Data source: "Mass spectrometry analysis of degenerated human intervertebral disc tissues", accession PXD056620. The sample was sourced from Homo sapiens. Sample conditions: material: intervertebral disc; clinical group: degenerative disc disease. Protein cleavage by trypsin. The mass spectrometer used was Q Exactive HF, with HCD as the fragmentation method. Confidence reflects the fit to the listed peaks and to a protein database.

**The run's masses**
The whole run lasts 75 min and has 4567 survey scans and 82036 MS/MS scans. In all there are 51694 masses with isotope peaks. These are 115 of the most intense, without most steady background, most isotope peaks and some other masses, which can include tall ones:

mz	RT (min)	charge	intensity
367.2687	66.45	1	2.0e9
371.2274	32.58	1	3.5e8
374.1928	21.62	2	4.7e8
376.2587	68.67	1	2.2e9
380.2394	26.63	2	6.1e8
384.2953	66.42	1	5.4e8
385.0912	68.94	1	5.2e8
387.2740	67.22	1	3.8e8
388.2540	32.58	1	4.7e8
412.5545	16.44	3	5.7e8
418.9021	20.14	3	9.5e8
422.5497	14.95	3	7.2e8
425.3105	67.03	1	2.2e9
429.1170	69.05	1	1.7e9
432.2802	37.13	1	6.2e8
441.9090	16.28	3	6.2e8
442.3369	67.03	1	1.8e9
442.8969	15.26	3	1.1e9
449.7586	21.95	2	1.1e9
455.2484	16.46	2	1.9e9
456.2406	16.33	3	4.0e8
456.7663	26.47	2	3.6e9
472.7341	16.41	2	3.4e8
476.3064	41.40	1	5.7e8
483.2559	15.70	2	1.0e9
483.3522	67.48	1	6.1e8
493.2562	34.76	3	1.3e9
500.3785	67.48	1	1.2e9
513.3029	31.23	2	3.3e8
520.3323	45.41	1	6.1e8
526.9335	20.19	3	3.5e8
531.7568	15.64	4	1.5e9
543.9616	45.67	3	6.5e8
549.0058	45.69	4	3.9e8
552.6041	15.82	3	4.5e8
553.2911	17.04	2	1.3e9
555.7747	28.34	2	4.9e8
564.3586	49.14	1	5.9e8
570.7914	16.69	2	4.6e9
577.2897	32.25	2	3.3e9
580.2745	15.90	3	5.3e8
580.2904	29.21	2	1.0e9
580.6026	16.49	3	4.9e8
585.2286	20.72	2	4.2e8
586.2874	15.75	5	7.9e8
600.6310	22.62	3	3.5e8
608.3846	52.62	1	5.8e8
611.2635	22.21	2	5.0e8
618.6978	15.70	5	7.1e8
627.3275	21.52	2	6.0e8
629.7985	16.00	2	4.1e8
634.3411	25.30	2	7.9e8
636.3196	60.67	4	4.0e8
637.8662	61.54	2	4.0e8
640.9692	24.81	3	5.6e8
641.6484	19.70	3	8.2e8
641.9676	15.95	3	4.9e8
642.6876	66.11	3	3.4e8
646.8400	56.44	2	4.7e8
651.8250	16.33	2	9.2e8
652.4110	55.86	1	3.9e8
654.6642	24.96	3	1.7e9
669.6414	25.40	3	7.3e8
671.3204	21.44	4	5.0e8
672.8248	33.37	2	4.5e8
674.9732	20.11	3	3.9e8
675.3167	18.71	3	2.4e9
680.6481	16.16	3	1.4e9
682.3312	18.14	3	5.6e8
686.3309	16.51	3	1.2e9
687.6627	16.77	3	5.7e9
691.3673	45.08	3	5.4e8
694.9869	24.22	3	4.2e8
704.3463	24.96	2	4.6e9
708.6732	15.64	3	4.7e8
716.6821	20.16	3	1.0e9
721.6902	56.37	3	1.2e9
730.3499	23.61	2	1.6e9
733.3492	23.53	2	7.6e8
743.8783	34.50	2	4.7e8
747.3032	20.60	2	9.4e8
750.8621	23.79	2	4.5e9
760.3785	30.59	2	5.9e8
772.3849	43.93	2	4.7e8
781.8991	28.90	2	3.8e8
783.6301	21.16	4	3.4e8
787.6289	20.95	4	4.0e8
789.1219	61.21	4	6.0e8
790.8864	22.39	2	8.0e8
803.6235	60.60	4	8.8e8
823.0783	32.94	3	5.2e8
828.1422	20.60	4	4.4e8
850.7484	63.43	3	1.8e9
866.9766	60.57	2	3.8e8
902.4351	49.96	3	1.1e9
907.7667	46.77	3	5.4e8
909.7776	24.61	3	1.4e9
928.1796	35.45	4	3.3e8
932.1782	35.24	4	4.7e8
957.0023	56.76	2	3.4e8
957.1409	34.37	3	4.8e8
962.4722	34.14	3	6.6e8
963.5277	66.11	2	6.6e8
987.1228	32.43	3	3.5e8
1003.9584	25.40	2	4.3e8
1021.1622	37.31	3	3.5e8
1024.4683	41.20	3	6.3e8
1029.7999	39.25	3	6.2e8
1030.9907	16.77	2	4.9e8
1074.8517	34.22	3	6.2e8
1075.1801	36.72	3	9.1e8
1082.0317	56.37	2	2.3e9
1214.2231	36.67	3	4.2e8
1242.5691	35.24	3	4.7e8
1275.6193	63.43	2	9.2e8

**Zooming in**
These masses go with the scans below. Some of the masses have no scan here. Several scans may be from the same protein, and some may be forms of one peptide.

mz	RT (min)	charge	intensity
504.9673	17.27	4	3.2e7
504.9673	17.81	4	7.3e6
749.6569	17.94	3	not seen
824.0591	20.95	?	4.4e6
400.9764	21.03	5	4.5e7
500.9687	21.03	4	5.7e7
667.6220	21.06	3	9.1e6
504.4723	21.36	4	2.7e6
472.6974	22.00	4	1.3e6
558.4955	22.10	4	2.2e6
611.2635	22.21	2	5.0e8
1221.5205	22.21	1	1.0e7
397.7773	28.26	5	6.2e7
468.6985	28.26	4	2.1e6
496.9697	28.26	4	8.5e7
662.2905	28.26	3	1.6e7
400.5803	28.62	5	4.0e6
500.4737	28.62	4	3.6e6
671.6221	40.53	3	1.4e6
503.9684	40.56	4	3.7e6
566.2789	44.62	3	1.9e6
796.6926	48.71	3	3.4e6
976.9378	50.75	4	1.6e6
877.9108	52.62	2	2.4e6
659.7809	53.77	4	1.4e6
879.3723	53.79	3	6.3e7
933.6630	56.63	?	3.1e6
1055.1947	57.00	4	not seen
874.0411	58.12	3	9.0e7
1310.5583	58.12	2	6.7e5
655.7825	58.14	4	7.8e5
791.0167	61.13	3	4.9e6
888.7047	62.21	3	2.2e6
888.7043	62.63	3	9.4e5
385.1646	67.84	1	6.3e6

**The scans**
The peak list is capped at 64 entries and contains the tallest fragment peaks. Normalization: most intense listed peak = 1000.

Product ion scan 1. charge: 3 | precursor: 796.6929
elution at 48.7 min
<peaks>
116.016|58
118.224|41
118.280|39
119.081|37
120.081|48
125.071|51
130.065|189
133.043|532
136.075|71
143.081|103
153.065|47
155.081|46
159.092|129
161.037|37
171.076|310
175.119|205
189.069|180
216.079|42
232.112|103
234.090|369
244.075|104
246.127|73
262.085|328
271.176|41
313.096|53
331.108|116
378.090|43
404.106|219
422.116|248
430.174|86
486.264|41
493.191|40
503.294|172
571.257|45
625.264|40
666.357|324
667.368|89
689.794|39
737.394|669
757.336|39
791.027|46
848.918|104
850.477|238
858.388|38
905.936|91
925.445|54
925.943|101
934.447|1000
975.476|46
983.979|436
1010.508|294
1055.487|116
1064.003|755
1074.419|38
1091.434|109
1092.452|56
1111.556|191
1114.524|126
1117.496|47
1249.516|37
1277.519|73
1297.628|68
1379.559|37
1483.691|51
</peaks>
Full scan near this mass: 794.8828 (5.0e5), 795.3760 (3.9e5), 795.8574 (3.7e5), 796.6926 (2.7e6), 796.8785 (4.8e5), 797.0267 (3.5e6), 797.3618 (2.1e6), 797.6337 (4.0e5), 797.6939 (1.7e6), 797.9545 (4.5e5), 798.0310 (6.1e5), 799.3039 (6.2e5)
Explained peaks:
133.043,a1
136.075,Imm-Y
159.092,Imm-W
175.119,y1
234.090,a2
244.075,b2-H2O
262.085,b2
271.176,y2-NH3
404.106,b3-H2O
422.116,b3
486.264,y4-NH3
503.294,y4
666.357,y5
737.394,y6
848.918,y14²⁺
850.477,y7
905.936,y15²⁺
925.445,y16-H2O²⁺
925.943,y16-H2O²⁺ 13C
934.447,y16²⁺
975.476,y17-NH3²⁺
983.979,y17²⁺
1010.508,y8
1055.487,y18-NH3²⁺
1064.003,y18²⁺
1091.434,b10
1111.556,y9
1114.524,y19²⁺
1249.516,a11
1277.519,b11
1297.628,y10
1483.691,y12
Candidates:
- C[+57.0215]TC[+57.0215]VGNGRGEWTC[+57.0215]IAYSQLR [almost certain]
Protein: Fibronectin (FN1, P02751)

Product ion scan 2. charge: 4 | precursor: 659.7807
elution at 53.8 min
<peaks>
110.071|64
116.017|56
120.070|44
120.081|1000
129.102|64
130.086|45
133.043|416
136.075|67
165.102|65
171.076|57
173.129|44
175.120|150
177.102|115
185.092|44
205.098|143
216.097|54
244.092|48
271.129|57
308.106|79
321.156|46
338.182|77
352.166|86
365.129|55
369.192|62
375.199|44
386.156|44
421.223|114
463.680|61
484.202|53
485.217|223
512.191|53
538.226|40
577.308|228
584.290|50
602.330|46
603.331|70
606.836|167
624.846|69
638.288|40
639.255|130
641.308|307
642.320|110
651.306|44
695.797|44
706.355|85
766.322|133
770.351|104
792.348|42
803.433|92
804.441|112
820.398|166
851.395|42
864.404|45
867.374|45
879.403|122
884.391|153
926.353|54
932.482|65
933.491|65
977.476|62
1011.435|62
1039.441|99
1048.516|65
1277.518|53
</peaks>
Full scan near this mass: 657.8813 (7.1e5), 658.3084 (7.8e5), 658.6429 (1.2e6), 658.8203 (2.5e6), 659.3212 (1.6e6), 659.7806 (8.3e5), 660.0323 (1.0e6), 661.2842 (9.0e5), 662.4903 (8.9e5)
Explained peaks:
110.071,Imm-H
120.081,Imm-F
133.043,Imm-C(cam)
136.075,Imm-Y
175.120,y1
177.102,a2
205.098,b2
216.097,int(TN)
244.092,int(NE)
308.106,int(FC[+57.0215])
321.156,y5²⁺
338.182,y2
352.166,b3
365.129,int(GFC[+57.0215])
484.202,a4
485.217,y3
512.191,b4
577.308,y5-CH4SO
584.290,y4
639.255,b11²⁺
641.308,y5
695.797,b12²⁺
706.355,y6-CH4SO
770.351,y6
820.398,y7-CH4SO
867.374,y7-NH3
884.391,y7
1277.518,b11
Candidates:
- FGFC[+57.0215]PMAAHEEIC[+57.0215]TTNEGVM[+15.9949]YR [almost certain]
Protein: Fibronectin (FN1, P02751)

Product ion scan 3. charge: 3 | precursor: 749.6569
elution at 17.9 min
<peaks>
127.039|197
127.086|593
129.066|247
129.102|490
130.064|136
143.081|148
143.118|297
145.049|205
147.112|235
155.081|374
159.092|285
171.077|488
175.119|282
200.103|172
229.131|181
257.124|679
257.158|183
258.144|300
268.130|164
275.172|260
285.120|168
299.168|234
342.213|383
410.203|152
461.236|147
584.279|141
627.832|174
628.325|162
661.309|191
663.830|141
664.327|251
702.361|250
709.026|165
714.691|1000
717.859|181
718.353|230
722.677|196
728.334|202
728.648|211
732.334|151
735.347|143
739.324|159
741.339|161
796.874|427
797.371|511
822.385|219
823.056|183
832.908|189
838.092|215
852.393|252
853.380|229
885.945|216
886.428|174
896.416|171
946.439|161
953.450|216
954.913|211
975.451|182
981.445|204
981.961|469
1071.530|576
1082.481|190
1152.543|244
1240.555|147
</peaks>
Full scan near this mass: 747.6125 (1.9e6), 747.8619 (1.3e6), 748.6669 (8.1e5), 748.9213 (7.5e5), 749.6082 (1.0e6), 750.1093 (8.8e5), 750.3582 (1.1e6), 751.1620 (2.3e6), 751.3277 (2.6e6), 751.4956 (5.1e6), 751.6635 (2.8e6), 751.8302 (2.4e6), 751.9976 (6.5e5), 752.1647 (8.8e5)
Explained peaks:
129.102,y1-H2O
147.112,y1
159.092,Imm-W
258.144,y2-NH3
275.172,y2
461.236,y4
661.309,b5
739.324,y6
853.380,y7
981.445,y8
1082.481,y9
1240.555,y11
Candidates:
- RDNM[+15.9949]KWC[+57.0215]GTTQNYDADQK [highly likely]
Protein: Fibronectin (FN1, P02751)

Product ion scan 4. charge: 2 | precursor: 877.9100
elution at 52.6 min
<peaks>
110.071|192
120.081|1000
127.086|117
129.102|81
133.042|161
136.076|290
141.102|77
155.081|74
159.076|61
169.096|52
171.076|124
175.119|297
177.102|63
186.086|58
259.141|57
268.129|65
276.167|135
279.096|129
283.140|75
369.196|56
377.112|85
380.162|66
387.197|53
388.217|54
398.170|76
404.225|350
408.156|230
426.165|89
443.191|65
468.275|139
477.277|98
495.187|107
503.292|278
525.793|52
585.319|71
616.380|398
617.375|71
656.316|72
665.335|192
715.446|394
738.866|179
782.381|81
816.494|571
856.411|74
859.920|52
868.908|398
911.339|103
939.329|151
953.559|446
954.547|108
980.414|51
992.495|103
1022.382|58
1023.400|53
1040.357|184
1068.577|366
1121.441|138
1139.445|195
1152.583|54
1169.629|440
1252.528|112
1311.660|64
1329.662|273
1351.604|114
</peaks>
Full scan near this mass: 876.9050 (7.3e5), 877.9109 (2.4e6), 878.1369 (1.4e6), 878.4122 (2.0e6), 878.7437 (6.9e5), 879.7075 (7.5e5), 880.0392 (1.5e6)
Explained peaks:
110.071,Imm-H
120.081,Imm-F
133.042,Imm-C(cam)
136.076,Imm-Y
175.119,y1
259.141,y2-NH3
276.167,y2
279.096,b2
377.112,int(C[+57.0215]TD)
387.197,y3-NH3
398.170,a3
404.225,y3
408.156,b3-H2O
426.165,b3
468.275,y8-H2O²⁺
477.277,y8²⁺
503.292,y4
525.793,y9-H2O²⁺
585.319,y10²⁺
616.380,y5
665.335,y11²⁺
715.446,y6
738.866,y12²⁺
782.381,y13²⁺
816.494,y7
868.908,prec-H2O²⁺
911.339,a7
939.329,b7
953.559,y8
1068.577,y9
1121.441,b9-H2O
1139.445,b9
1169.629,y10
1252.528,b10
1311.660,y11-H2O
1329.662,y11
1351.604,b11
Candidates:
- [+27.9949]-YSFC[+57.0215]TDHTVLVQTR [more likely than not]
Protein: Fibronectin (FN1, P02751), if the peptide is right

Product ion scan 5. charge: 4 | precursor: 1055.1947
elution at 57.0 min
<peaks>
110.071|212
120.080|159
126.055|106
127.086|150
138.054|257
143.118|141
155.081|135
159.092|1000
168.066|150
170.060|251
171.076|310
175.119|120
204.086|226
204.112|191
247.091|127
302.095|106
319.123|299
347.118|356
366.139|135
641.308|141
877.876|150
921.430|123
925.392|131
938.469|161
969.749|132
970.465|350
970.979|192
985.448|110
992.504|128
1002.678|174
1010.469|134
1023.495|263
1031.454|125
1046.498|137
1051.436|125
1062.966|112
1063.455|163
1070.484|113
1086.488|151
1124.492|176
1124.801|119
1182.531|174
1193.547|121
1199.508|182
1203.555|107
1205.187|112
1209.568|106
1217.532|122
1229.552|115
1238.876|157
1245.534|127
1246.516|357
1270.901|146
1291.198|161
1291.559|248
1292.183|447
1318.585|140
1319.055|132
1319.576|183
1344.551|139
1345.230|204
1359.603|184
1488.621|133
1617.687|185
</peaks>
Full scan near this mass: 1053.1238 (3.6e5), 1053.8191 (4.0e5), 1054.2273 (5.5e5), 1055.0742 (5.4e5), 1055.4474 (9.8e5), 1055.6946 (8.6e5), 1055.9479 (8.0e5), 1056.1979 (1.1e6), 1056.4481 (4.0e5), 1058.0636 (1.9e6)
Explained peaks: nothing assigned
Candidates: none found

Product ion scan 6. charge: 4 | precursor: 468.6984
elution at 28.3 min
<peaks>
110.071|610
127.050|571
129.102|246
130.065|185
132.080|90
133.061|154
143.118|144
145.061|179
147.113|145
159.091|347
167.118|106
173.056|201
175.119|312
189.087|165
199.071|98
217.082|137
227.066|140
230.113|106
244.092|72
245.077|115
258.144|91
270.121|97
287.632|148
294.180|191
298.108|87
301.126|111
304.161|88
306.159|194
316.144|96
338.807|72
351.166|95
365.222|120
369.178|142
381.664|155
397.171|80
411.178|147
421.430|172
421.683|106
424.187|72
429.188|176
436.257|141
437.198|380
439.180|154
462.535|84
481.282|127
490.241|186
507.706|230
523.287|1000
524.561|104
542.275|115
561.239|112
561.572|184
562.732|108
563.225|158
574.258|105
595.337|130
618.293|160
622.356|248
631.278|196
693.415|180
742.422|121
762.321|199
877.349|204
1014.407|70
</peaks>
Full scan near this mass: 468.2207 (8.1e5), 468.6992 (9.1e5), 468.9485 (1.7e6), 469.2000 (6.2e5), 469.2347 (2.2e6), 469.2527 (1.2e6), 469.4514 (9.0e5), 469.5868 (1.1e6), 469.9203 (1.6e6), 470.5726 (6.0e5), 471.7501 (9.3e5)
Explained peaks:
110.071,Imm-H
145.061,a2
159.091,Imm-W
173.056,b2
175.119,y1
287.632,y4²⁺
306.159,y2
316.144,y5²⁺
338.807,y8³⁺
381.664,y6²⁺
424.187,y10³⁺
437.198,y3
439.180,y7²⁺
462.535,y11³⁺
507.706,y8²⁺
524.561,y12³⁺
562.732,y9-H2O²⁺
563.225,y9-NH3²⁺
574.258,y4
631.278,y5
762.321,y6
877.349,y7
1014.407,y8
Candidates:
- GDQWDKQHDMGHMMR [almost certain]
Protein: Fibronectin (FN1, P02751)

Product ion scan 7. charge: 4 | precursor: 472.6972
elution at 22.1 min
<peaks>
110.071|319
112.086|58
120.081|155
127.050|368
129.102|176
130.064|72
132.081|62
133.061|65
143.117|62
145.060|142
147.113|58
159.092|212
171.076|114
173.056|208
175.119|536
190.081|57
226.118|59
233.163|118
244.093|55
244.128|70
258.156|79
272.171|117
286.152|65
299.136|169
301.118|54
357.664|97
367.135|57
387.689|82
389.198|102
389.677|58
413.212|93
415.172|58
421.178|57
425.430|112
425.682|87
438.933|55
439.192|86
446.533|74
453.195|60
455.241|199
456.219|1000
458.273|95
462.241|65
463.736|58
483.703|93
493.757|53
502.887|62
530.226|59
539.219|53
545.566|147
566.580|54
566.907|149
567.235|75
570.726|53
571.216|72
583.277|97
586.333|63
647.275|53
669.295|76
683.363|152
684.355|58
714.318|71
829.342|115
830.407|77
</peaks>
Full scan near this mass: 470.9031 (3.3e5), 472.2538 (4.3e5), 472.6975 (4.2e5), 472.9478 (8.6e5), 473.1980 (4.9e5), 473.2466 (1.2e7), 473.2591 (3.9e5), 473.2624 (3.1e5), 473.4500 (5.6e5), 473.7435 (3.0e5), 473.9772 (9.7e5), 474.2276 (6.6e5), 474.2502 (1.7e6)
Explained peaks:
110.071,Imm-H
112.086,Imm-R-NH3
145.060,a2
159.092,Imm-W
173.056,b2
175.119,y1
301.118,b3
389.198,y3-CH4SO
421.178,b7-NH3²⁺
453.195,y3
570.726,y9-H2O²⁺
571.216,y9-NH3²⁺
583.277,y5-CH4SO
647.275,y5
714.318,y6-CH4SO
829.342,y7-CH4SO
Candidates:
- GDQWDKQHDMGHM[+15.9949]MR [less likely]
- GDQWDKQHDMGHMM[+15.9949]R [less likely]
Positional isomers that this scan does not fully resolve.
Protein: Fibronectin (FN1, P02751), if the peptide is right

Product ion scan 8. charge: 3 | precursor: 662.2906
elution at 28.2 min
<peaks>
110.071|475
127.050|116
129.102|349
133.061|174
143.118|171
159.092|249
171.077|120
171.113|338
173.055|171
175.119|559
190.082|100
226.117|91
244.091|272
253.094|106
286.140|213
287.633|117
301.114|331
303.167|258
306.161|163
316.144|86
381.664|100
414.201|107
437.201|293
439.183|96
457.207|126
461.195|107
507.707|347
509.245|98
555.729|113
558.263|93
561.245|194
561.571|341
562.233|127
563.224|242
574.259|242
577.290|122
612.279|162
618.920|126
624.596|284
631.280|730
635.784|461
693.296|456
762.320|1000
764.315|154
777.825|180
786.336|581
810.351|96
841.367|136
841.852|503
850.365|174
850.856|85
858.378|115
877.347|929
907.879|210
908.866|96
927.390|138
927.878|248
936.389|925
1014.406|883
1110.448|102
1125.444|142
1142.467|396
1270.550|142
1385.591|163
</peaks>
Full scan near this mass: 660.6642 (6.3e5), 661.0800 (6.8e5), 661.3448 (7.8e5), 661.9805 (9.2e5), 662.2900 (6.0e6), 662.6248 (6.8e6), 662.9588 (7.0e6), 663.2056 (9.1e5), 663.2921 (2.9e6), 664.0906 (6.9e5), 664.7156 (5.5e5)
Compared with scan 6, this peptide measures about 113.09 Da heavier. The two peak together, so the shorter may have broken off the longer in the ion source. Shared peaks include that scan's y4²⁺, y5, y5²⁺, y6, y6²⁺, y7, y8 and y8²⁺. Moved by the same mass: that scan's b2 to 286.140 (b3 here).
Explained peaks:
110.071,Imm-H
143.118,a2
159.092,Imm-W
171.113,b2
173.055,int(GD)
175.119,y1
244.091,int(DQ)
253.094,int(HD)
286.140,b3
287.633,y4²⁺
301.114,int(GDQ)
306.161,y2
316.144,y5²⁺
381.664,y6²⁺
414.201,b4
437.201,y3
507.707,y8²⁺
509.245,int(DKQH)
558.263,int(QWDK)
563.224,y9-NH3²⁺
574.259,y4
612.279,b10²⁺
624.596,y15³⁺
631.280,y5
635.784,y10²⁺
693.296,y11²⁺
762.320,y6
777.825,y12-NH3²⁺
786.336,y12²⁺
841.367,y13-H2O²⁺
841.852,y13-NH3²⁺
850.365,y13²⁺
877.347,y7
907.879,y14²⁺
927.390,y15-H2O²⁺
927.878,y15-NH3²⁺
936.389,y15²⁺
1014.406,y8
1125.444,y9-NH3
1142.467,y9
1270.550,y10
1385.591,y11
Candidates:
- IGDQWDKQHDMGHMMR [almost certain]
Protein: Fibronectin (FN1, P02751)

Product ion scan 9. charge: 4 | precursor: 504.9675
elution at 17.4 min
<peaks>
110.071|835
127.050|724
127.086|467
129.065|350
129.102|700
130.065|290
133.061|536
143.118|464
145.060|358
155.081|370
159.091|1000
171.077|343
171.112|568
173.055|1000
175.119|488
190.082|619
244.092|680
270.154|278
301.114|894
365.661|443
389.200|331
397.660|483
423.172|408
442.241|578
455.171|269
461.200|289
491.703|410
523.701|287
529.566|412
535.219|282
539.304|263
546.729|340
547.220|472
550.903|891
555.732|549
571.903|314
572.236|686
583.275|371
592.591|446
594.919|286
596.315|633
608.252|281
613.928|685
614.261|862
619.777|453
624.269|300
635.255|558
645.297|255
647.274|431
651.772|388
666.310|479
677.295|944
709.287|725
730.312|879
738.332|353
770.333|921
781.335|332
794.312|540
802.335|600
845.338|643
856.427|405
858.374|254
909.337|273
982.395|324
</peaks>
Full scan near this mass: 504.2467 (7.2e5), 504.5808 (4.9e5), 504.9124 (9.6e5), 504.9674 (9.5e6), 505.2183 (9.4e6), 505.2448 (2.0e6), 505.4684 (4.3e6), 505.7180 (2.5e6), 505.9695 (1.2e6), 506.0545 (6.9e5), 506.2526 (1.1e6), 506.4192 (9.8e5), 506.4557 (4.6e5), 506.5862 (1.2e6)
Relative to scan 8, the neutral mass is about 31.99 Da heavier. Shared peaks include scan 8's b2 and y1. Shifted by that mass, divided by the ion's charge: scan 8's y6 to 794.312, y6²⁺ to 397.660, y7 to 909.337, y8²⁺ to 523.701, y10²⁺ to 651.772.
Explained peaks:
110.071,Imm-H
143.118,a2
159.091,Imm-W
171.112,b2
175.119,y1
301.114,int(GDQ)
365.661,y6-CH4SO²⁺
397.660,y6²⁺
423.172,y7-CH4SO²⁺
455.171,y7²⁺
491.703,y8-CH4SO²⁺
523.701,y8²⁺
535.219,y12³⁺
583.275,y5-CH4SO
619.777,y10-CH4SO²⁺
635.255,y15³⁺
647.274,y5
651.772,y10²⁺
677.295,y11-CH4SO²⁺
709.287,y11²⁺
730.312,y6-CH4SO
770.333,y12-CH4SO²⁺
794.312,y6
802.335,y12²⁺
845.338,y7-CH4SO
909.337,y7
982.395,y8-CH4SO
Candidates:
- IGDQWDKQHDM[+15.9949]GHM[+15.9949]MR [about even]
- IGDQWDKQHDM[+15.9949]GHMM[+15.9949]R [about even]
Positional isomers that this scan does not fully resolve.
Protein: Fibronectin (FN1, P02751)

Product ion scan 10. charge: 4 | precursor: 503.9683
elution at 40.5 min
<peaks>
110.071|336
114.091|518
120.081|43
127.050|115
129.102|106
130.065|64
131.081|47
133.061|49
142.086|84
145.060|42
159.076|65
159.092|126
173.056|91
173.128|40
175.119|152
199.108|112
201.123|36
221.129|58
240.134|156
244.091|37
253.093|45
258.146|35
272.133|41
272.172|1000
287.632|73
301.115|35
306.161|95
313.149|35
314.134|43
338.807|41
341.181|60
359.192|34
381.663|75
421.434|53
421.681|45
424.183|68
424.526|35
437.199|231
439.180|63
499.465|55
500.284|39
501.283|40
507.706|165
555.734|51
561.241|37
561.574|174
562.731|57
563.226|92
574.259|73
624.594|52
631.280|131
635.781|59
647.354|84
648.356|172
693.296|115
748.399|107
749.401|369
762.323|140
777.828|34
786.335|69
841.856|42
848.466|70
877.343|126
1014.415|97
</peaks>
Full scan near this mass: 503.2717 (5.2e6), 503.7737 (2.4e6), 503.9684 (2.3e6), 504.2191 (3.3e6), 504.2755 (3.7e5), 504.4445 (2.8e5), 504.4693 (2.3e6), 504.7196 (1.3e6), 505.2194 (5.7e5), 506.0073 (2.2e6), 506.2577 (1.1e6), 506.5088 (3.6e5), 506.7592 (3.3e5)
Compared with scan 8, the neutral mass is about 27.99 Da heavier. Shared peaks include that scan's y6²⁺, y7, y8, y8²⁺, y10²⁺, y11²⁺, y12²⁺ and y15³⁺. Shifted by that mass: that scan's b2 to 199.108, b3 to 314.134.
Explained peaks:
110.071,Imm-H
114.091,a1
142.086,b1
145.060,int(GD-CO)
159.092,Imm-W
173.056,int(GD)
175.119,y1
199.108,b2
244.091,int(DQ)
253.093,int(HD)
287.632,y4²⁺
301.115,int(GDQ)
306.161,y2
314.134,b3
338.807,y8³⁺
381.663,y6²⁺
437.199,y3
439.180,y7²⁺
499.465,prec-H2O⁴⁺
507.706,y8²⁺
562.731,y9-H2O²⁺
563.226,y9-NH3²⁺
574.259,y4
624.594,y15³⁺
631.280,y5
635.781,y10²⁺
693.296,y11²⁺
762.323,y6
777.828,y12-NH3²⁺
786.335,y12²⁺
841.856,y13-NH3²⁺
877.343,y7
1014.415,y8
Candidates:
- [+27.9949]-IGDQWDKQHDMGHMMR [more likely than not]
Protein: Fibronectin (FN1, P02751), if the peptide is right

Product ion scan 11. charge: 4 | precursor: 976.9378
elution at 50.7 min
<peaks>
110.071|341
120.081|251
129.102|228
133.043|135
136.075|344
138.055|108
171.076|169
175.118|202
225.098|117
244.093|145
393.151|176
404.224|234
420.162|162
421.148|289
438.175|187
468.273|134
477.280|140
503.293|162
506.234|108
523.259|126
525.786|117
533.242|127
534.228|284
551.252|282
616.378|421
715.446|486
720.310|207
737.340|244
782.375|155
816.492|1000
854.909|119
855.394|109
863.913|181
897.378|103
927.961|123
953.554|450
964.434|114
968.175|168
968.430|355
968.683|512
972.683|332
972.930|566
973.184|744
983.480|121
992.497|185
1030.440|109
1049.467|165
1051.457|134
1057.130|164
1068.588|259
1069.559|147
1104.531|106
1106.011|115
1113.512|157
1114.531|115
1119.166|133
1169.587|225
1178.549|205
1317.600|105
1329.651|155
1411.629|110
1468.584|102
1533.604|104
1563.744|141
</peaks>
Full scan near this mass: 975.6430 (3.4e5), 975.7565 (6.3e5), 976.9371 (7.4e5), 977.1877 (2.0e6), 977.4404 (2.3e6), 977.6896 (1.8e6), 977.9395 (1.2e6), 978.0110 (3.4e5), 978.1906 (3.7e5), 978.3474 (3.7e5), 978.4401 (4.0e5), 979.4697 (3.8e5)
Explained peaks:
110.071,Imm-H
120.081,Imm-F
133.043,Imm-C(cam)
136.075,Imm-Y
175.118,y1
244.093,b2
404.224,y3
420.162,b4-H2O
421.148,b4-NH3
438.175,b4
468.273,y8-H2O²⁺
477.280,y8²⁺
503.293,y4
523.259,a5
525.786,y9-H2O²⁺
533.242,b5-H2O
534.228,b5-NH3
551.252,b5
616.378,y5
715.446,y6
720.310,b6-NH3
737.340,b6
782.375,y13²⁺
816.492,y7
854.909,y14-H2O²⁺
855.394,y14-NH3²⁺
863.913,y14²⁺
897.378,b7
927.961,y15²⁺
953.554,y8
972.683,prec-NH3⁴⁺
972.930,prec-NH3⁴⁺ 13C
973.184,prec-NH3⁴⁺ 13C2
983.480,y16-NH3²⁺
1068.588,y9
1104.531,y18-H2O²⁺
1113.512,y18²⁺
1329.651,y11
1533.604,b13-NH3
1563.744,y13
Candidates:
- QDGHLWC[+57.0215]STTSNYEQDQKYSFC[+57.0215]TDHTVLVQTR [almost certain]
Protein: Fibronectin (FN1, P02751)

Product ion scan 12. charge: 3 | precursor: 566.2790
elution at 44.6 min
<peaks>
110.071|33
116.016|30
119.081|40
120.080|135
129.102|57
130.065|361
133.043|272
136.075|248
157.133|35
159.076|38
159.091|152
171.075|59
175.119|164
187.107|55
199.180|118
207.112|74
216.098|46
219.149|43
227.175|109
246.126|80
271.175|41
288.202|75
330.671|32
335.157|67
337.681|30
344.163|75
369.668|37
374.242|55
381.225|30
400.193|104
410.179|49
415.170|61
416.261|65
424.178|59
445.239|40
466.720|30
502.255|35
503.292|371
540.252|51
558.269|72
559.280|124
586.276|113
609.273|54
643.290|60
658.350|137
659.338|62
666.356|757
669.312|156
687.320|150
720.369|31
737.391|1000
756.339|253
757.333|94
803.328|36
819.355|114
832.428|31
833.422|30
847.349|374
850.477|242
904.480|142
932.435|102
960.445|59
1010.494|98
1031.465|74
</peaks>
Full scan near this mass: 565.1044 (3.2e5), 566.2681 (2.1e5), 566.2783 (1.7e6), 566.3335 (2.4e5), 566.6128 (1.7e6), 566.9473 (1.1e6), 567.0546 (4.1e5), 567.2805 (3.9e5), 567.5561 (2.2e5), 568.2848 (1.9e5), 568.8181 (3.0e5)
Compared with scan 1, the neutral mass is about 691.24 Da lighter. Shared peaks include scan 1's y1, y4, y5, y6 and y7. Moved by the same mass: scan 1's b10 to 400.193 (b4 here), b11 to 586.276 (b5 here).
Explained peaks:
133.043,Imm-C(cam)
136.075,Imm-Y
159.091,Imm-W
175.119,y1
216.098,int(SQ)
271.175,y2-NH3
288.202,y2
335.157,b6-H2O²⁺
344.163,b6²⁺
400.193,b4
415.170,b7-H2O²⁺
416.261,y3
424.178,b7²⁺
503.292,y4
586.276,b5
666.356,y5
669.312,b6-H2O
687.320,b6
720.369,y6-NH3
737.391,y6
819.355,a7
847.349,b7
850.477,y7
1031.465,b9
Candidates:
- GRGEWTC[+57.0215]IAYSQLR [almost certain]
Protein: Fibronectin (FN1, P02751)

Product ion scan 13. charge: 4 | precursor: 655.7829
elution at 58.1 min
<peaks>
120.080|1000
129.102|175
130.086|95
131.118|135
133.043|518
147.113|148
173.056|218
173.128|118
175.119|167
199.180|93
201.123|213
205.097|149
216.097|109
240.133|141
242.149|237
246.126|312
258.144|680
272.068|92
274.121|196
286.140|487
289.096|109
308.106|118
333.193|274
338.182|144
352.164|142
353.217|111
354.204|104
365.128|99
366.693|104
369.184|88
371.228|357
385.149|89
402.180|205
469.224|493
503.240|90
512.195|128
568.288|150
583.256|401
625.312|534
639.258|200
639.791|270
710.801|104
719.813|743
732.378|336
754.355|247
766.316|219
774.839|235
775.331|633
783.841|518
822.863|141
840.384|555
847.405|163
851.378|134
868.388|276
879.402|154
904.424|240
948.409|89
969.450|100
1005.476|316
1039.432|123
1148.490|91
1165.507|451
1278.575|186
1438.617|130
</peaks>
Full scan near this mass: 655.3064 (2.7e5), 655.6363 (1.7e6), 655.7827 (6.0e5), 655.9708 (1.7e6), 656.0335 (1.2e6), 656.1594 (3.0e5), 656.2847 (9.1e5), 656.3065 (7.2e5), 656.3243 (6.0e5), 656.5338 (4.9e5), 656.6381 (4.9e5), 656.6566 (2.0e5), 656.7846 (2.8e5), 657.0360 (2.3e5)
Compared with scan 2, the neutral mass is about 15.99 Da lighter. Recurring here: that scan's b2, b3, b4, b11²⁺, y1 and y2. Shifted by that mass: scan 2's y3 to 469.224, y4 to 568.288, y5 to 625.312, y6 to 754.355, y7 to 868.388.
Explained peaks:
120.080,Imm-F
133.043,Imm-C(cam)
175.119,y1
205.097,b2
274.121,int(MAA)
286.140,int(EGV)
338.182,y2
352.164,b3
365.128,int(GFC[+57.0215])
469.224,y3
512.195,b4
568.288,y4
625.312,y5
639.258,b11²⁺
754.355,y6
851.378,y7-NH3
868.388,y7
969.450,y8
Candidates:
- FGFC[+57.0215]PMAAHEEIC[+57.0215]TTNEGVMYR [almost certain]
Protein: Fibronectin (FN1, P02751)

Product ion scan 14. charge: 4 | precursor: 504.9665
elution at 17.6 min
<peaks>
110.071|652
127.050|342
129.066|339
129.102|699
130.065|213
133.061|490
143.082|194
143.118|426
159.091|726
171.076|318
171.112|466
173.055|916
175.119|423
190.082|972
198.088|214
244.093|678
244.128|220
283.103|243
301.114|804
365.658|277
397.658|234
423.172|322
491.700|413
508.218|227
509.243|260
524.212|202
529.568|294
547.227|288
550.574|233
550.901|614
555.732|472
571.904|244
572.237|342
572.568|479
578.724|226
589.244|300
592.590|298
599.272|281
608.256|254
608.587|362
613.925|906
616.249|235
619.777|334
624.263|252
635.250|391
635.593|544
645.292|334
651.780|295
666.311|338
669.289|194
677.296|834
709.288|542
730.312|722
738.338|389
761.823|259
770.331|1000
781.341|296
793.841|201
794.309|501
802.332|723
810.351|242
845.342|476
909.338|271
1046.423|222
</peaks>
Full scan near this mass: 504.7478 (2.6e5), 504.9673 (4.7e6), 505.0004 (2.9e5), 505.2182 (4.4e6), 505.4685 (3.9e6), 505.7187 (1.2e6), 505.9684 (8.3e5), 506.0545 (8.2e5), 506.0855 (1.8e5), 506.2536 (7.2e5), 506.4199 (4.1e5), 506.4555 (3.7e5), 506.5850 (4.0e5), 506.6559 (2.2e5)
Explained peaks:
110.071,Imm-H
143.118,a2
159.091,Imm-W
171.112,b2
175.119,y1
301.114,int(GDQ)
365.658,y6-CH4SO²⁺
397.658,y6²⁺
509.243,int(DKQH)
578.724,y9-H2O²⁺
616.249,y14³⁺
619.777,y10-CH4SO²⁺
651.780,y10²⁺
677.296,y11-CH4SO²⁺
709.288,y11²⁺
730.312,y6-CH4SO
770.331,y12-CH4SO²⁺
794.309,y6
802.332,y12²⁺
845.342,y7-CH4SO
909.338,y7
Candidates:
- IGDQWDKQHDM[+15.9949]GHM[+15.9949]MR [less likely]
- IGDQWDKQHDMGHM[+15.9949]M[+15.9949]R [less likely]
- IGDQWDKQHDM[+15.9949]GHMM[+15.9949]R [less likely]
Positional isomers that this scan does not fully resolve.
Protein: Fibronectin (FN1, P02751)

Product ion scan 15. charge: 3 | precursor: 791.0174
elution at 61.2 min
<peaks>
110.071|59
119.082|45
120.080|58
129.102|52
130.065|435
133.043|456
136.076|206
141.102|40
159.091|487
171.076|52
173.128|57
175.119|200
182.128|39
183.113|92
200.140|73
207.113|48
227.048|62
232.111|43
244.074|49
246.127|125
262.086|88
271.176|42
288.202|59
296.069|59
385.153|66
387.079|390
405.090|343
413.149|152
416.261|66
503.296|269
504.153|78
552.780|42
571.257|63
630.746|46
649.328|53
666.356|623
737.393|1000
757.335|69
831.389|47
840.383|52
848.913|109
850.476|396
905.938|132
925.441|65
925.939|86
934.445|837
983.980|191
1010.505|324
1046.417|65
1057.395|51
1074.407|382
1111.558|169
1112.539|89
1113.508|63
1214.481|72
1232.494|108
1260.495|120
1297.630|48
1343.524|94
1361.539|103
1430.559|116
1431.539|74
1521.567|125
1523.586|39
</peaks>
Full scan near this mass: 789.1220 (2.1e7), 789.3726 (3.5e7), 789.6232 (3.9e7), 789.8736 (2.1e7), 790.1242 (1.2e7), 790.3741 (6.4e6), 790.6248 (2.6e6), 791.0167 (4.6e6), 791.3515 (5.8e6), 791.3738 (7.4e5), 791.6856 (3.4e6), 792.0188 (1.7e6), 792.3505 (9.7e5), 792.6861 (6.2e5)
Explained peaks: nothing assigned
Candidates: unidentified

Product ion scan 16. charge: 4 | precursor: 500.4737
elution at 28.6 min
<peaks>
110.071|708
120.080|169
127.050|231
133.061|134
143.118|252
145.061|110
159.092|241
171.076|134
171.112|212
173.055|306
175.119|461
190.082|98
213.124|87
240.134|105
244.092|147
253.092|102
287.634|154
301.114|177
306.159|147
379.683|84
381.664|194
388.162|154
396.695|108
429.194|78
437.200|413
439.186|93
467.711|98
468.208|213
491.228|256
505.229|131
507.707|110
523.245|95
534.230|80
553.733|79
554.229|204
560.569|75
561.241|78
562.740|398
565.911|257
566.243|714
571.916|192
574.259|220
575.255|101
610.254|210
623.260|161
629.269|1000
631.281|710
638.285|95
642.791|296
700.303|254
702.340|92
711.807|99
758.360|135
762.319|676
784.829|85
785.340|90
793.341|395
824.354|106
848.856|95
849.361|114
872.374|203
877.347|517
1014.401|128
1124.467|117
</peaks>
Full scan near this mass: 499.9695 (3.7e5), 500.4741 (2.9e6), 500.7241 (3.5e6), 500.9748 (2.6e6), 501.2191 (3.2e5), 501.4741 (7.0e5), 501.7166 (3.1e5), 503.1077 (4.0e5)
Relative to scan 8, the neutral mass is about 14.02 Da heavier. Recurring here: that scan's y4, y4²⁺, y5, y6, y6²⁺, y7, y8 and y8²⁺. Moved by the same mass, divided by the ion's charge: scan 8's y10²⁺ to 642.791, y11²⁺ to 700.303, y12²⁺ to 793.341, y15³⁺ to 629.269.
Explained peaks:
110.071,Imm-H
143.118,a2
145.061,int(GD-CO)
159.092,Imm-W
171.112,b2
173.055,int(GD)
175.119,y1
244.092,int(DQ)
253.092,int(HD)
287.634,y4²⁺
301.114,int(GDQ)
306.159,y2
381.664,y6²⁺
437.200,y3
507.707,y8²⁺
571.916,y13³⁺
574.259,y4
610.254,y14³⁺
629.269,y15³⁺
631.281,y5
642.791,y10²⁺
700.303,y11²⁺
762.319,y6
784.829,y12-NH3²⁺
793.341,y12²⁺
848.856,y13-NH3²⁺
849.361,y13-NH3²⁺ 13C
877.347,y7
1014.401,y8
1124.467,y9-H2O
Candidates:
- IGDQWDK[+14.0157]QHDMGHMMR [highly likely]
Protein: Fibronectin (FN1, P02751)

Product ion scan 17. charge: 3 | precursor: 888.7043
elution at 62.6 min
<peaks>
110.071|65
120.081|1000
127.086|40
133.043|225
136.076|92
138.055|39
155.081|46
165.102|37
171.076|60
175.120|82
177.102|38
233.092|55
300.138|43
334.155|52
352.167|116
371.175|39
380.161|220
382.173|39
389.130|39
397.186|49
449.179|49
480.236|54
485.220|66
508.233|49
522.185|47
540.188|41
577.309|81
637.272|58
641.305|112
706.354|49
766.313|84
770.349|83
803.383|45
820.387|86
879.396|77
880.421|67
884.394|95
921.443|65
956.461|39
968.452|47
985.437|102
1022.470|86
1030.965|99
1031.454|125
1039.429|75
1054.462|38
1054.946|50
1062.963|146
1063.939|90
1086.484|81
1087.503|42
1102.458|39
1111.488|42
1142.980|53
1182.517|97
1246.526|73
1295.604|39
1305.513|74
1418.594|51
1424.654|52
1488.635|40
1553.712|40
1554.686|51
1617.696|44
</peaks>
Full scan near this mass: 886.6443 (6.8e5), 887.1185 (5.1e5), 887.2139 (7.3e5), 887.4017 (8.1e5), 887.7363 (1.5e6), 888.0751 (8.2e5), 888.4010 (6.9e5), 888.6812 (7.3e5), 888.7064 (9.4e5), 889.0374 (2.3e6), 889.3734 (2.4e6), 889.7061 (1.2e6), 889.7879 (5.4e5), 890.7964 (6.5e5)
Compared with scan 2, the neutral mass is about 28.00 Da heavier. The peaks in common include that scan's y1, y3, y5, y6 and y7. Shifted by that mass: scan 2's b2 to 233.092, b3 to 380.161, b4 to 540.188, b11 to 1305.513.
Explained peaks:
110.071,Imm-H
120.081,Imm-F
133.043,Imm-C(cam)
136.076,Imm-Y
175.120,y1
233.092,b2
300.138,int(PMA)
352.167,a3
371.175,int(PMAA)
380.161,b3
389.130,int(C[+57.0215]PM)
485.220,y3
508.233,int(PMAAH)
522.185,b4-H2O
540.188,b4
577.309,y5-CH4SO
641.305,y5
706.354,y6-CH4SO
770.349,y6
884.394,y7
921.443,y8-CH4SO
985.437,y8
1030.965,y18-CH4SO²⁺
1054.462,y18-NH3²⁺
1062.963,y18²⁺
1086.484,y9
1142.980,y19²⁺
1182.517,y10-CH4SO
1246.526,y10
1295.604,y11-CH4SO
1305.513,b11
1418.594,b12
1424.654,y12-CH4SO
1488.635,y12
1617.696,y13
Candidates:
- [+27.9949]-FGFC[+57.0215]PMAAHEEIC[+57.0215]TTNEGVM[+15.9949]YR [highly likely]
Protein: Fibronectin (FN1, P02751)

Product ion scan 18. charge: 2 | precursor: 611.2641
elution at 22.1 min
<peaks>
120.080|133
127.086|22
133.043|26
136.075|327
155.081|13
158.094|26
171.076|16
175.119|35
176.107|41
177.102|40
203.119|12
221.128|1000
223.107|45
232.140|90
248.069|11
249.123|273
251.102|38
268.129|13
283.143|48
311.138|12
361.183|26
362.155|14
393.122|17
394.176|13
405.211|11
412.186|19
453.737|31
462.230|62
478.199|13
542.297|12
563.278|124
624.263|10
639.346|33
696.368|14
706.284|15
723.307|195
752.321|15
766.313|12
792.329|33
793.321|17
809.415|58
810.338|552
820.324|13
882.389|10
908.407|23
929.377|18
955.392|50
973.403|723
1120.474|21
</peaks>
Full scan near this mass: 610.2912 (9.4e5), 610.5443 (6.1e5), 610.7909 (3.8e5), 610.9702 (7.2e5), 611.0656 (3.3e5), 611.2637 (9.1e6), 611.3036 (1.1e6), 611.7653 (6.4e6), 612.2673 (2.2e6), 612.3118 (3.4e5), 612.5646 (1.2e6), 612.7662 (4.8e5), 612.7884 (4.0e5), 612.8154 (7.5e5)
Explained peaks:
120.080,Imm-F
133.043,Imm-C(cam)
136.075,Imm-Y
158.094,y1-NH3
175.119,y1
221.128,a2
223.107,int(YS-CO)
232.140,y2
248.069,int(SC[+57.0215])
249.123,b2
251.102,int(YS)
283.143,int(FY-CO)
311.138,int(FY)
361.183,y3
362.155,y6²⁺
394.176,b3-H2O
412.186,b3
462.230,y4
478.199,y8-H2O²⁺
563.278,y5
706.284,y6-NH3
723.307,y6
792.329,y7-H2O
793.321,y7-NH3
810.338,y7
955.392,y8-H2O
973.403,y8
1120.474,y9
Candidates:
- TFYSC[+57.0215]TTEGR [almost certain]
Protein: Fibronectin (FN1, P02751)

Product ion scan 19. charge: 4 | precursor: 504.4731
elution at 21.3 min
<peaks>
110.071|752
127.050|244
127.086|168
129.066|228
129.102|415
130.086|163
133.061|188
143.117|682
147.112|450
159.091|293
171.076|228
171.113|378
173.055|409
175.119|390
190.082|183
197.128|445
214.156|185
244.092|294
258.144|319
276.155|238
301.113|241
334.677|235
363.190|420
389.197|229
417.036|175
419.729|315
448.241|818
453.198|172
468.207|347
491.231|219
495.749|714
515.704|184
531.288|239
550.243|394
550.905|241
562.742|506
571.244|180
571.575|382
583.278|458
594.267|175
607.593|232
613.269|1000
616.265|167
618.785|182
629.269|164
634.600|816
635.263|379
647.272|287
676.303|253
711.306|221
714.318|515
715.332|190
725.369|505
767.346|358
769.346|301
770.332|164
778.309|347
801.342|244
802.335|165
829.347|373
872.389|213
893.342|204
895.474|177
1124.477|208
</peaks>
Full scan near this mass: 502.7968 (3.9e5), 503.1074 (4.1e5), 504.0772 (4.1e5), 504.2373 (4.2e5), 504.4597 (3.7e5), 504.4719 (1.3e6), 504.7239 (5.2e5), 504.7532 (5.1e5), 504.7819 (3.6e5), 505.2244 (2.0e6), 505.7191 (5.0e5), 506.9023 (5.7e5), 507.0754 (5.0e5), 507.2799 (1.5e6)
Explained peaks:
110.071,Imm-H
143.117,a2
159.091,Imm-W
171.113,b2
175.119,y1
258.144,a3
301.113,int(GDQ)
389.197,y3-CH4SO
453.198,y3
515.704,y8²⁺
583.278,y5-CH4SO
634.600,y15³⁺
647.272,y5
714.318,y6-CH4SO
769.346,y12-CH4SO²⁺
778.309,y6
801.342,y12²⁺
829.347,y7-CH4SO
893.342,y7
Candidates:
- IGDQWDK[+14.0157]QHDMGHM[+15.9949]MR [about even]
- IGDQWDK[+14.0157]QHDMGHMM[+15.9949]R [less likely]
- IGDQWD[+14.0157]KQHDMGHM[+15.9949]MR [less likely]
Positional isomers that this scan does not fully resolve.
Protein: Fibronectin (FN1, P02751)

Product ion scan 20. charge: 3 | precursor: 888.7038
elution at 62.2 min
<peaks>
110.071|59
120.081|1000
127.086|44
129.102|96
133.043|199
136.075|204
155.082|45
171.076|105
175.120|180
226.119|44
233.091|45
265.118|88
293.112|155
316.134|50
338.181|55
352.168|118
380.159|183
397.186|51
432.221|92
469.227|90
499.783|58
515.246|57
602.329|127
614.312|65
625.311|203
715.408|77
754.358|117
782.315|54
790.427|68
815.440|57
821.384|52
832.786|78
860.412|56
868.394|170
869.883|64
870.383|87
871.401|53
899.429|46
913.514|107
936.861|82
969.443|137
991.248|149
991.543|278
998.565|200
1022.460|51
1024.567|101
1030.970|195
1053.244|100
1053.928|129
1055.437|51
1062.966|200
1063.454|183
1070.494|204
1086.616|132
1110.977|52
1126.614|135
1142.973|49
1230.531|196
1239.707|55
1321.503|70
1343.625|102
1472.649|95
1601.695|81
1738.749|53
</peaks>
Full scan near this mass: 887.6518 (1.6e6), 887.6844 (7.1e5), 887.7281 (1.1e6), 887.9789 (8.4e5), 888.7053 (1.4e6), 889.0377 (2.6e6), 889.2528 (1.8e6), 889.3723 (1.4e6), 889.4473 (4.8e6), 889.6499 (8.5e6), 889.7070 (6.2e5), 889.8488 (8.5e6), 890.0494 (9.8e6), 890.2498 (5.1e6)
Explained peaks:
110.071,Imm-H
120.081,Imm-F
133.043,Imm-C(cam)
136.075,Imm-Y
175.120,y1
233.091,b2
316.134,int(PM[+15.9949]A)
338.181,y2
352.168,a3
380.159,b3
469.227,y3
625.311,y5
754.358,y6
868.394,y7
869.883,y14²⁺
870.383,y14²⁺ 13C
969.443,y8
1030.970,y18-CH4SO²⁺
1062.966,y18²⁺
1070.494,y9
1110.977,y19-CH4SO²⁺
1142.973,y19²⁺
1230.531,y10
1321.503,b11
1343.625,y11
1472.649,y12
1601.695,y13
1738.749,y14
Candidates:
- [+27.9949]-FGFC[+57.0215]PM[+15.9949]AAHEEIC[+57.0215]TTNEGVMYR [about even]
- [+27.9949]-FGFC[+57.0215]P[+15.9949]MAAHEEIC[+57.0215]TTNEGVMYR [about even]
Positional isomers that this scan does not fully resolve.
Protein: Fibronectin (FN1, P02751)

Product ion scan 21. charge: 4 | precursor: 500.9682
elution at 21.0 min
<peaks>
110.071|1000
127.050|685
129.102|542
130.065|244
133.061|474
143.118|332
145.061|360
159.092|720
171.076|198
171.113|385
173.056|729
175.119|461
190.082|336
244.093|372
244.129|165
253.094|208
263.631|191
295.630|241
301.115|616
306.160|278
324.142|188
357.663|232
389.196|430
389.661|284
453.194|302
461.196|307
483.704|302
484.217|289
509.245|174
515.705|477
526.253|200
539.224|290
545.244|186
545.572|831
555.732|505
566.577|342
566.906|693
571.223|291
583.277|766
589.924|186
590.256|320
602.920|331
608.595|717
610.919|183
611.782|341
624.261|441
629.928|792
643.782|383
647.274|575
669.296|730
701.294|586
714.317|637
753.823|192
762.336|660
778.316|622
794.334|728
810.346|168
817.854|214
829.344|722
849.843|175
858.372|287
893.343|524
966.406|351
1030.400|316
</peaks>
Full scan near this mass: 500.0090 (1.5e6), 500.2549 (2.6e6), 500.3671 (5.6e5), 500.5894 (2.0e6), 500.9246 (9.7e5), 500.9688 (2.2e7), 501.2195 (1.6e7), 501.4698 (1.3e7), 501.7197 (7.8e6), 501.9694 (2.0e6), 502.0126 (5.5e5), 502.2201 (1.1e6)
Relative to scan 8, the neutral mass is about 15.99 Da heavier. The peaks in common include scan 8's b2, y1 and y2. Shifted by that mass, divided by the ion's charge: scan 8's y3 to 453.194, y4 to 590.256, y4²⁺ to 295.630, y5 to 647.274, y5²⁺ to 324.142.
Explained peaks:
110.071,Imm-H
143.118,a2
145.061,int(GD-CO)
159.092,Imm-W
171.113,b2
173.056,int(GD)
175.119,y1
244.093,int(DQ)
244.129,int(DK)
253.094,int(HD)
263.631,y4-CH4SO²⁺
295.630,y4²⁺
301.115,int(GDQ)
306.160,y2
324.142,y5²⁺
357.663,y6-CH4SO²⁺
389.196,y3-CH4SO
389.661,y6²⁺
453.194,y3
483.704,y8-CH4SO²⁺
509.245,int(DKQH)
515.705,y8²⁺
526.253,y4-CH4SO
571.223,y9-NH3²⁺
583.277,y5-CH4SO
590.256,y4
610.919,y14³⁺
611.782,y10-CH4SO²⁺
629.928,y15³⁺
643.782,y10²⁺
647.274,y5
669.296,y11-CH4SO²⁺
701.294,y11²⁺
714.317,y6-CH4SO
762.336,y12-CH4SO²⁺
778.316,y6
794.334,y12²⁺
829.344,y7-CH4SO
849.843,y13-NH3²⁺
893.343,y7
966.406,y8-CH4SO
1030.400,y8
Candidates:
- IGDQWDKQHDMGHM[+15.9949]MR [highly likely]
- IGDQWDKQHDMGHMM[+15.9949]R [less likely]
Positional isomers that this scan does not fully resolve.
Protein: Fibronectin (FN1, P02751)

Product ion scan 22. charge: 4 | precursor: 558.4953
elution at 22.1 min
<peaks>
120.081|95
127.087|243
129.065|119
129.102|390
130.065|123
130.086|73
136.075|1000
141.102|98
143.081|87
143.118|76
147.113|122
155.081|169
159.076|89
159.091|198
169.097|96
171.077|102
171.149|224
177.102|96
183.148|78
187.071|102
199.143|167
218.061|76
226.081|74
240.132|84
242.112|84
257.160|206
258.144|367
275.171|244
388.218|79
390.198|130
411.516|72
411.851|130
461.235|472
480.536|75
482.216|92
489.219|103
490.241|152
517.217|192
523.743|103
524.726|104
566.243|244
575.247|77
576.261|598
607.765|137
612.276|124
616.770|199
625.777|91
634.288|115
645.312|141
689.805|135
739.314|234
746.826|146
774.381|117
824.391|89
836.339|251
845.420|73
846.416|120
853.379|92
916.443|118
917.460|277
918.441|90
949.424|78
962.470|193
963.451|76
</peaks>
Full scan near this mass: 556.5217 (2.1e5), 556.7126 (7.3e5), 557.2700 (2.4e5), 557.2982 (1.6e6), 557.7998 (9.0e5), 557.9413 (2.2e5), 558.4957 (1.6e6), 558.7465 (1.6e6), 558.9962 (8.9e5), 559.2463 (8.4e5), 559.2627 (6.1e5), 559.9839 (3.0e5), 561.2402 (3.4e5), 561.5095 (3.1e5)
Against scan 3, the neutral mass is about 16.00 Da lighter. Recurring here: scan 3's y1, y2, y4, y6 and y7. Shifted by that mass: that scan's b5 to 645.312.
Explained peaks:
129.102,y1-H2O
130.086,y1-NH3
136.075,Imm-Y
147.113,y1
159.076,int(GT)
159.091,Imm-W
187.071,int(DA)
218.061,int(C[+57.0215]G)
257.160,y2-H2O
258.144,y2-NH3
275.171,y2
390.198,y3
461.235,y4
482.216,y8-H2O²⁺
517.217,b4
524.726,b8²⁺
566.243,b9-H2O²⁺
575.247,b9²⁺
576.261,y5
616.770,b10-H2O²⁺
625.777,b10²⁺
645.312,b5
689.805,b11²⁺
739.314,y6
746.826,b12²⁺
836.339,y7-NH3
853.379,y7
Candidates:
- RDNMKWC[+57.0215]GTTQNYDADQK [almost certain]
Protein: Fibronectin (FN1, P02751)

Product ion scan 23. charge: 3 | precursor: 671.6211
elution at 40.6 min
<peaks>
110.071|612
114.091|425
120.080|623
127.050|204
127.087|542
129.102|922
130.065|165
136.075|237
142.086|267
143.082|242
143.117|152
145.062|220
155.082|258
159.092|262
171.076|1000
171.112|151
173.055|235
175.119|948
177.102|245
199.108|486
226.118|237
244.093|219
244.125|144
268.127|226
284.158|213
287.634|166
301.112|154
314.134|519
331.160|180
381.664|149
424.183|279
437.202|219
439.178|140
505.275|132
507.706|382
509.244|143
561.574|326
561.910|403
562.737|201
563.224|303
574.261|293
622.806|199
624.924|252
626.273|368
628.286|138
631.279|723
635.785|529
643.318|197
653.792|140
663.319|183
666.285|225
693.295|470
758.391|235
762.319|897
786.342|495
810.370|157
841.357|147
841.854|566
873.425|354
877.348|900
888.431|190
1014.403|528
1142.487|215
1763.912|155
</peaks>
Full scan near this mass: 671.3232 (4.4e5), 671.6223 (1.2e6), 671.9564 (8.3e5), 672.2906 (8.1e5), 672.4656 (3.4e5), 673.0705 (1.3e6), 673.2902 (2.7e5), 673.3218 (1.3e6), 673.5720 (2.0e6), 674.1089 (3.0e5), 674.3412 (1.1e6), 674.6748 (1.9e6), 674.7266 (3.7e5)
Compared with scan 8, this peptide measures about 27.99 Da heavier. The peaks in common include scan 8's y6, y6²⁺, y7, y8, y8²⁺, y10²⁺, y11²⁺ and y12²⁺. Shifted by that mass, divided by the ion's charge: that scan's b2 to 199.108, b3 to 314.134, b10²⁺ to 626.273.
Explained peaks:
110.071,Imm-H
114.091,a1
142.086,b1
145.062,int(GD-CO)
159.092,Imm-W
171.112,a2
173.055,int(GD)
175.119,y1
199.108,b2
244.093,int(DQ)
287.634,y4²⁺
301.112,int(GDQ)
314.134,b3
381.664,y6²⁺
424.183,b4-H2O
437.202,y3
439.178,y7²⁺
507.706,y8²⁺
509.244,int(DKQH)
562.737,y9-H2O²⁺
563.224,y9-NH3²⁺
574.261,y4
626.273,b10²⁺
631.279,y5
635.785,y10²⁺
693.295,y11²⁺
762.319,y6
786.342,y12²⁺
841.357,y13-H2O²⁺
841.854,y13-NH3²⁺
877.348,y7
1014.403,y8
Candidates:
- [+27.9949]-IGDQWDKQHDMGHMMR [more likely than not]
Protein: Fibronectin (FN1, P02751), if the peptide is right

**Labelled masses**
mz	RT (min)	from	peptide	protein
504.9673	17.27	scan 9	IGDQWDKQHDM[+15.9949]GHM[+15.9949]MR (site uncertain)	FN1
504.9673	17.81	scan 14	IGDQWDKQHDM[+15.9949]GHM[+15.9949]MR (site uncertain)	FN1
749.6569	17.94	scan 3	RDNM[+15.9949]KWC[+57.0215]GTTQNYDADQK	FN1
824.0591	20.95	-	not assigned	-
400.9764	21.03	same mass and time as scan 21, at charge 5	IGDQWDKQHDMGHM[+15.9949]MR (site uncertain)	FN1
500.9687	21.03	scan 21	IGDQWDKQHDMGHM[+15.9949]MR (site uncertain)	FN1
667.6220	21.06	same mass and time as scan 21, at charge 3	IGDQWDKQHDMGHM[+15.9949]MR (site uncertain)	FN1
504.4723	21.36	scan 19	IGDQWDK[+14.0157]QHDMGHM[+15.9949]MR (site uncertain)	FN1
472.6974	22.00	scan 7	GDQWDKQHDMGHM[+15.9949]MR (only a guess)	FN1, if the peptide is right
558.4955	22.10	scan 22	RDNMKWC[+57.0215]GTTQNYDADQK	FN1
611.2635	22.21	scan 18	TFYSC[+57.0215]TTEGR	FN1
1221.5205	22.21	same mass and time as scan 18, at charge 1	TFYSC[+57.0215]TTEGR	FN1
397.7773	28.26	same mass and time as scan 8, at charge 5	IGDQWDKQHDMGHMMR	FN1
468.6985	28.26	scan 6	GDQWDKQHDMGHMMR	FN1
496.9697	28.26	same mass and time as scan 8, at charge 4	IGDQWDKQHDMGHMMR	FN1
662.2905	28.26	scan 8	IGDQWDKQHDMGHMMR	FN1
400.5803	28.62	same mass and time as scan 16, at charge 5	IGDQWDK[+14.0157]QHDMGHMMR	FN1
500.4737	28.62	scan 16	IGDQWDK[+14.0157]QHDMGHMMR	FN1
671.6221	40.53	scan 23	[+27.9949]-IGDQWDKQHDMGHMMR (uncertain)	FN1, if the peptide is right
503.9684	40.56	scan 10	[+27.9949]-IGDQWDKQHDMGHMMR (uncertain)	FN1, if the peptide is right
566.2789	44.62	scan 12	GRGEWTC[+57.0215]IAYSQLR	FN1
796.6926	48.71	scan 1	C[+57.0215]TC[+57.0215]VGNGRGEWTC[+57.0215]IAYSQLR	FN1
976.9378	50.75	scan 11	QDGHLWC[+57.0215]STTSNYEQDQKYSFC[+57.0215]TDHTVLVQTR	FN1
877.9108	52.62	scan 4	[+27.9949]-YSFC[+57.0215]TDHTVLVQTR (uncertain)	FN1, if the peptide is right
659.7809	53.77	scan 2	FGFC[+57.0215]PMAAHEEIC[+57.0215]TTNEGVM[+15.9949]YR	FN1
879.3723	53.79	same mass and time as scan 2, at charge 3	FGFC[+57.0215]PMAAHEEIC[+57.0215]TTNEGVM[+15.9949]YR	FN1
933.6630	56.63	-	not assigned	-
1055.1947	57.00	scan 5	not assigned	-
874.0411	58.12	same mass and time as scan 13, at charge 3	FGFC[+57.0215]PMAAHEEIC[+57.0215]TTNEGVMYR	FN1
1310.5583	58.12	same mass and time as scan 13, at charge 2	FGFC[+57.0215]PMAAHEEIC[+57.0215]TTNEGVMYR	FN1
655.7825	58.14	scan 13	FGFC[+57.0215]PMAAHEEIC[+57.0215]TTNEGVMYR	FN1
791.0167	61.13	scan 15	not assigned	-
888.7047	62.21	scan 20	[+27.9949]-FGFC[+57.0215]PM[+15.9949]AAHEEIC[+57.0215]TTNEGVMYR (site uncertain)	FN1
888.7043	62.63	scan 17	[+27.9949]-FGFC[+57.0215]PMAAHEEIC[+57.0215]TTNEGVM[+15.9949]YR	FN1
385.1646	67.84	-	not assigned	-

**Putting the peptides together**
- Scans 1, 2, 3, 6, 8, 9, 11, 12, 13, 14, 16, 17, 18, 19, 20, 21 and 22: 8 peptides of Fibronectin (FN1, P02751). These scans cover residues 370-411 and 440-515 of its 2477 residues. Scans 4, 7, 10 and 23 may belong here too.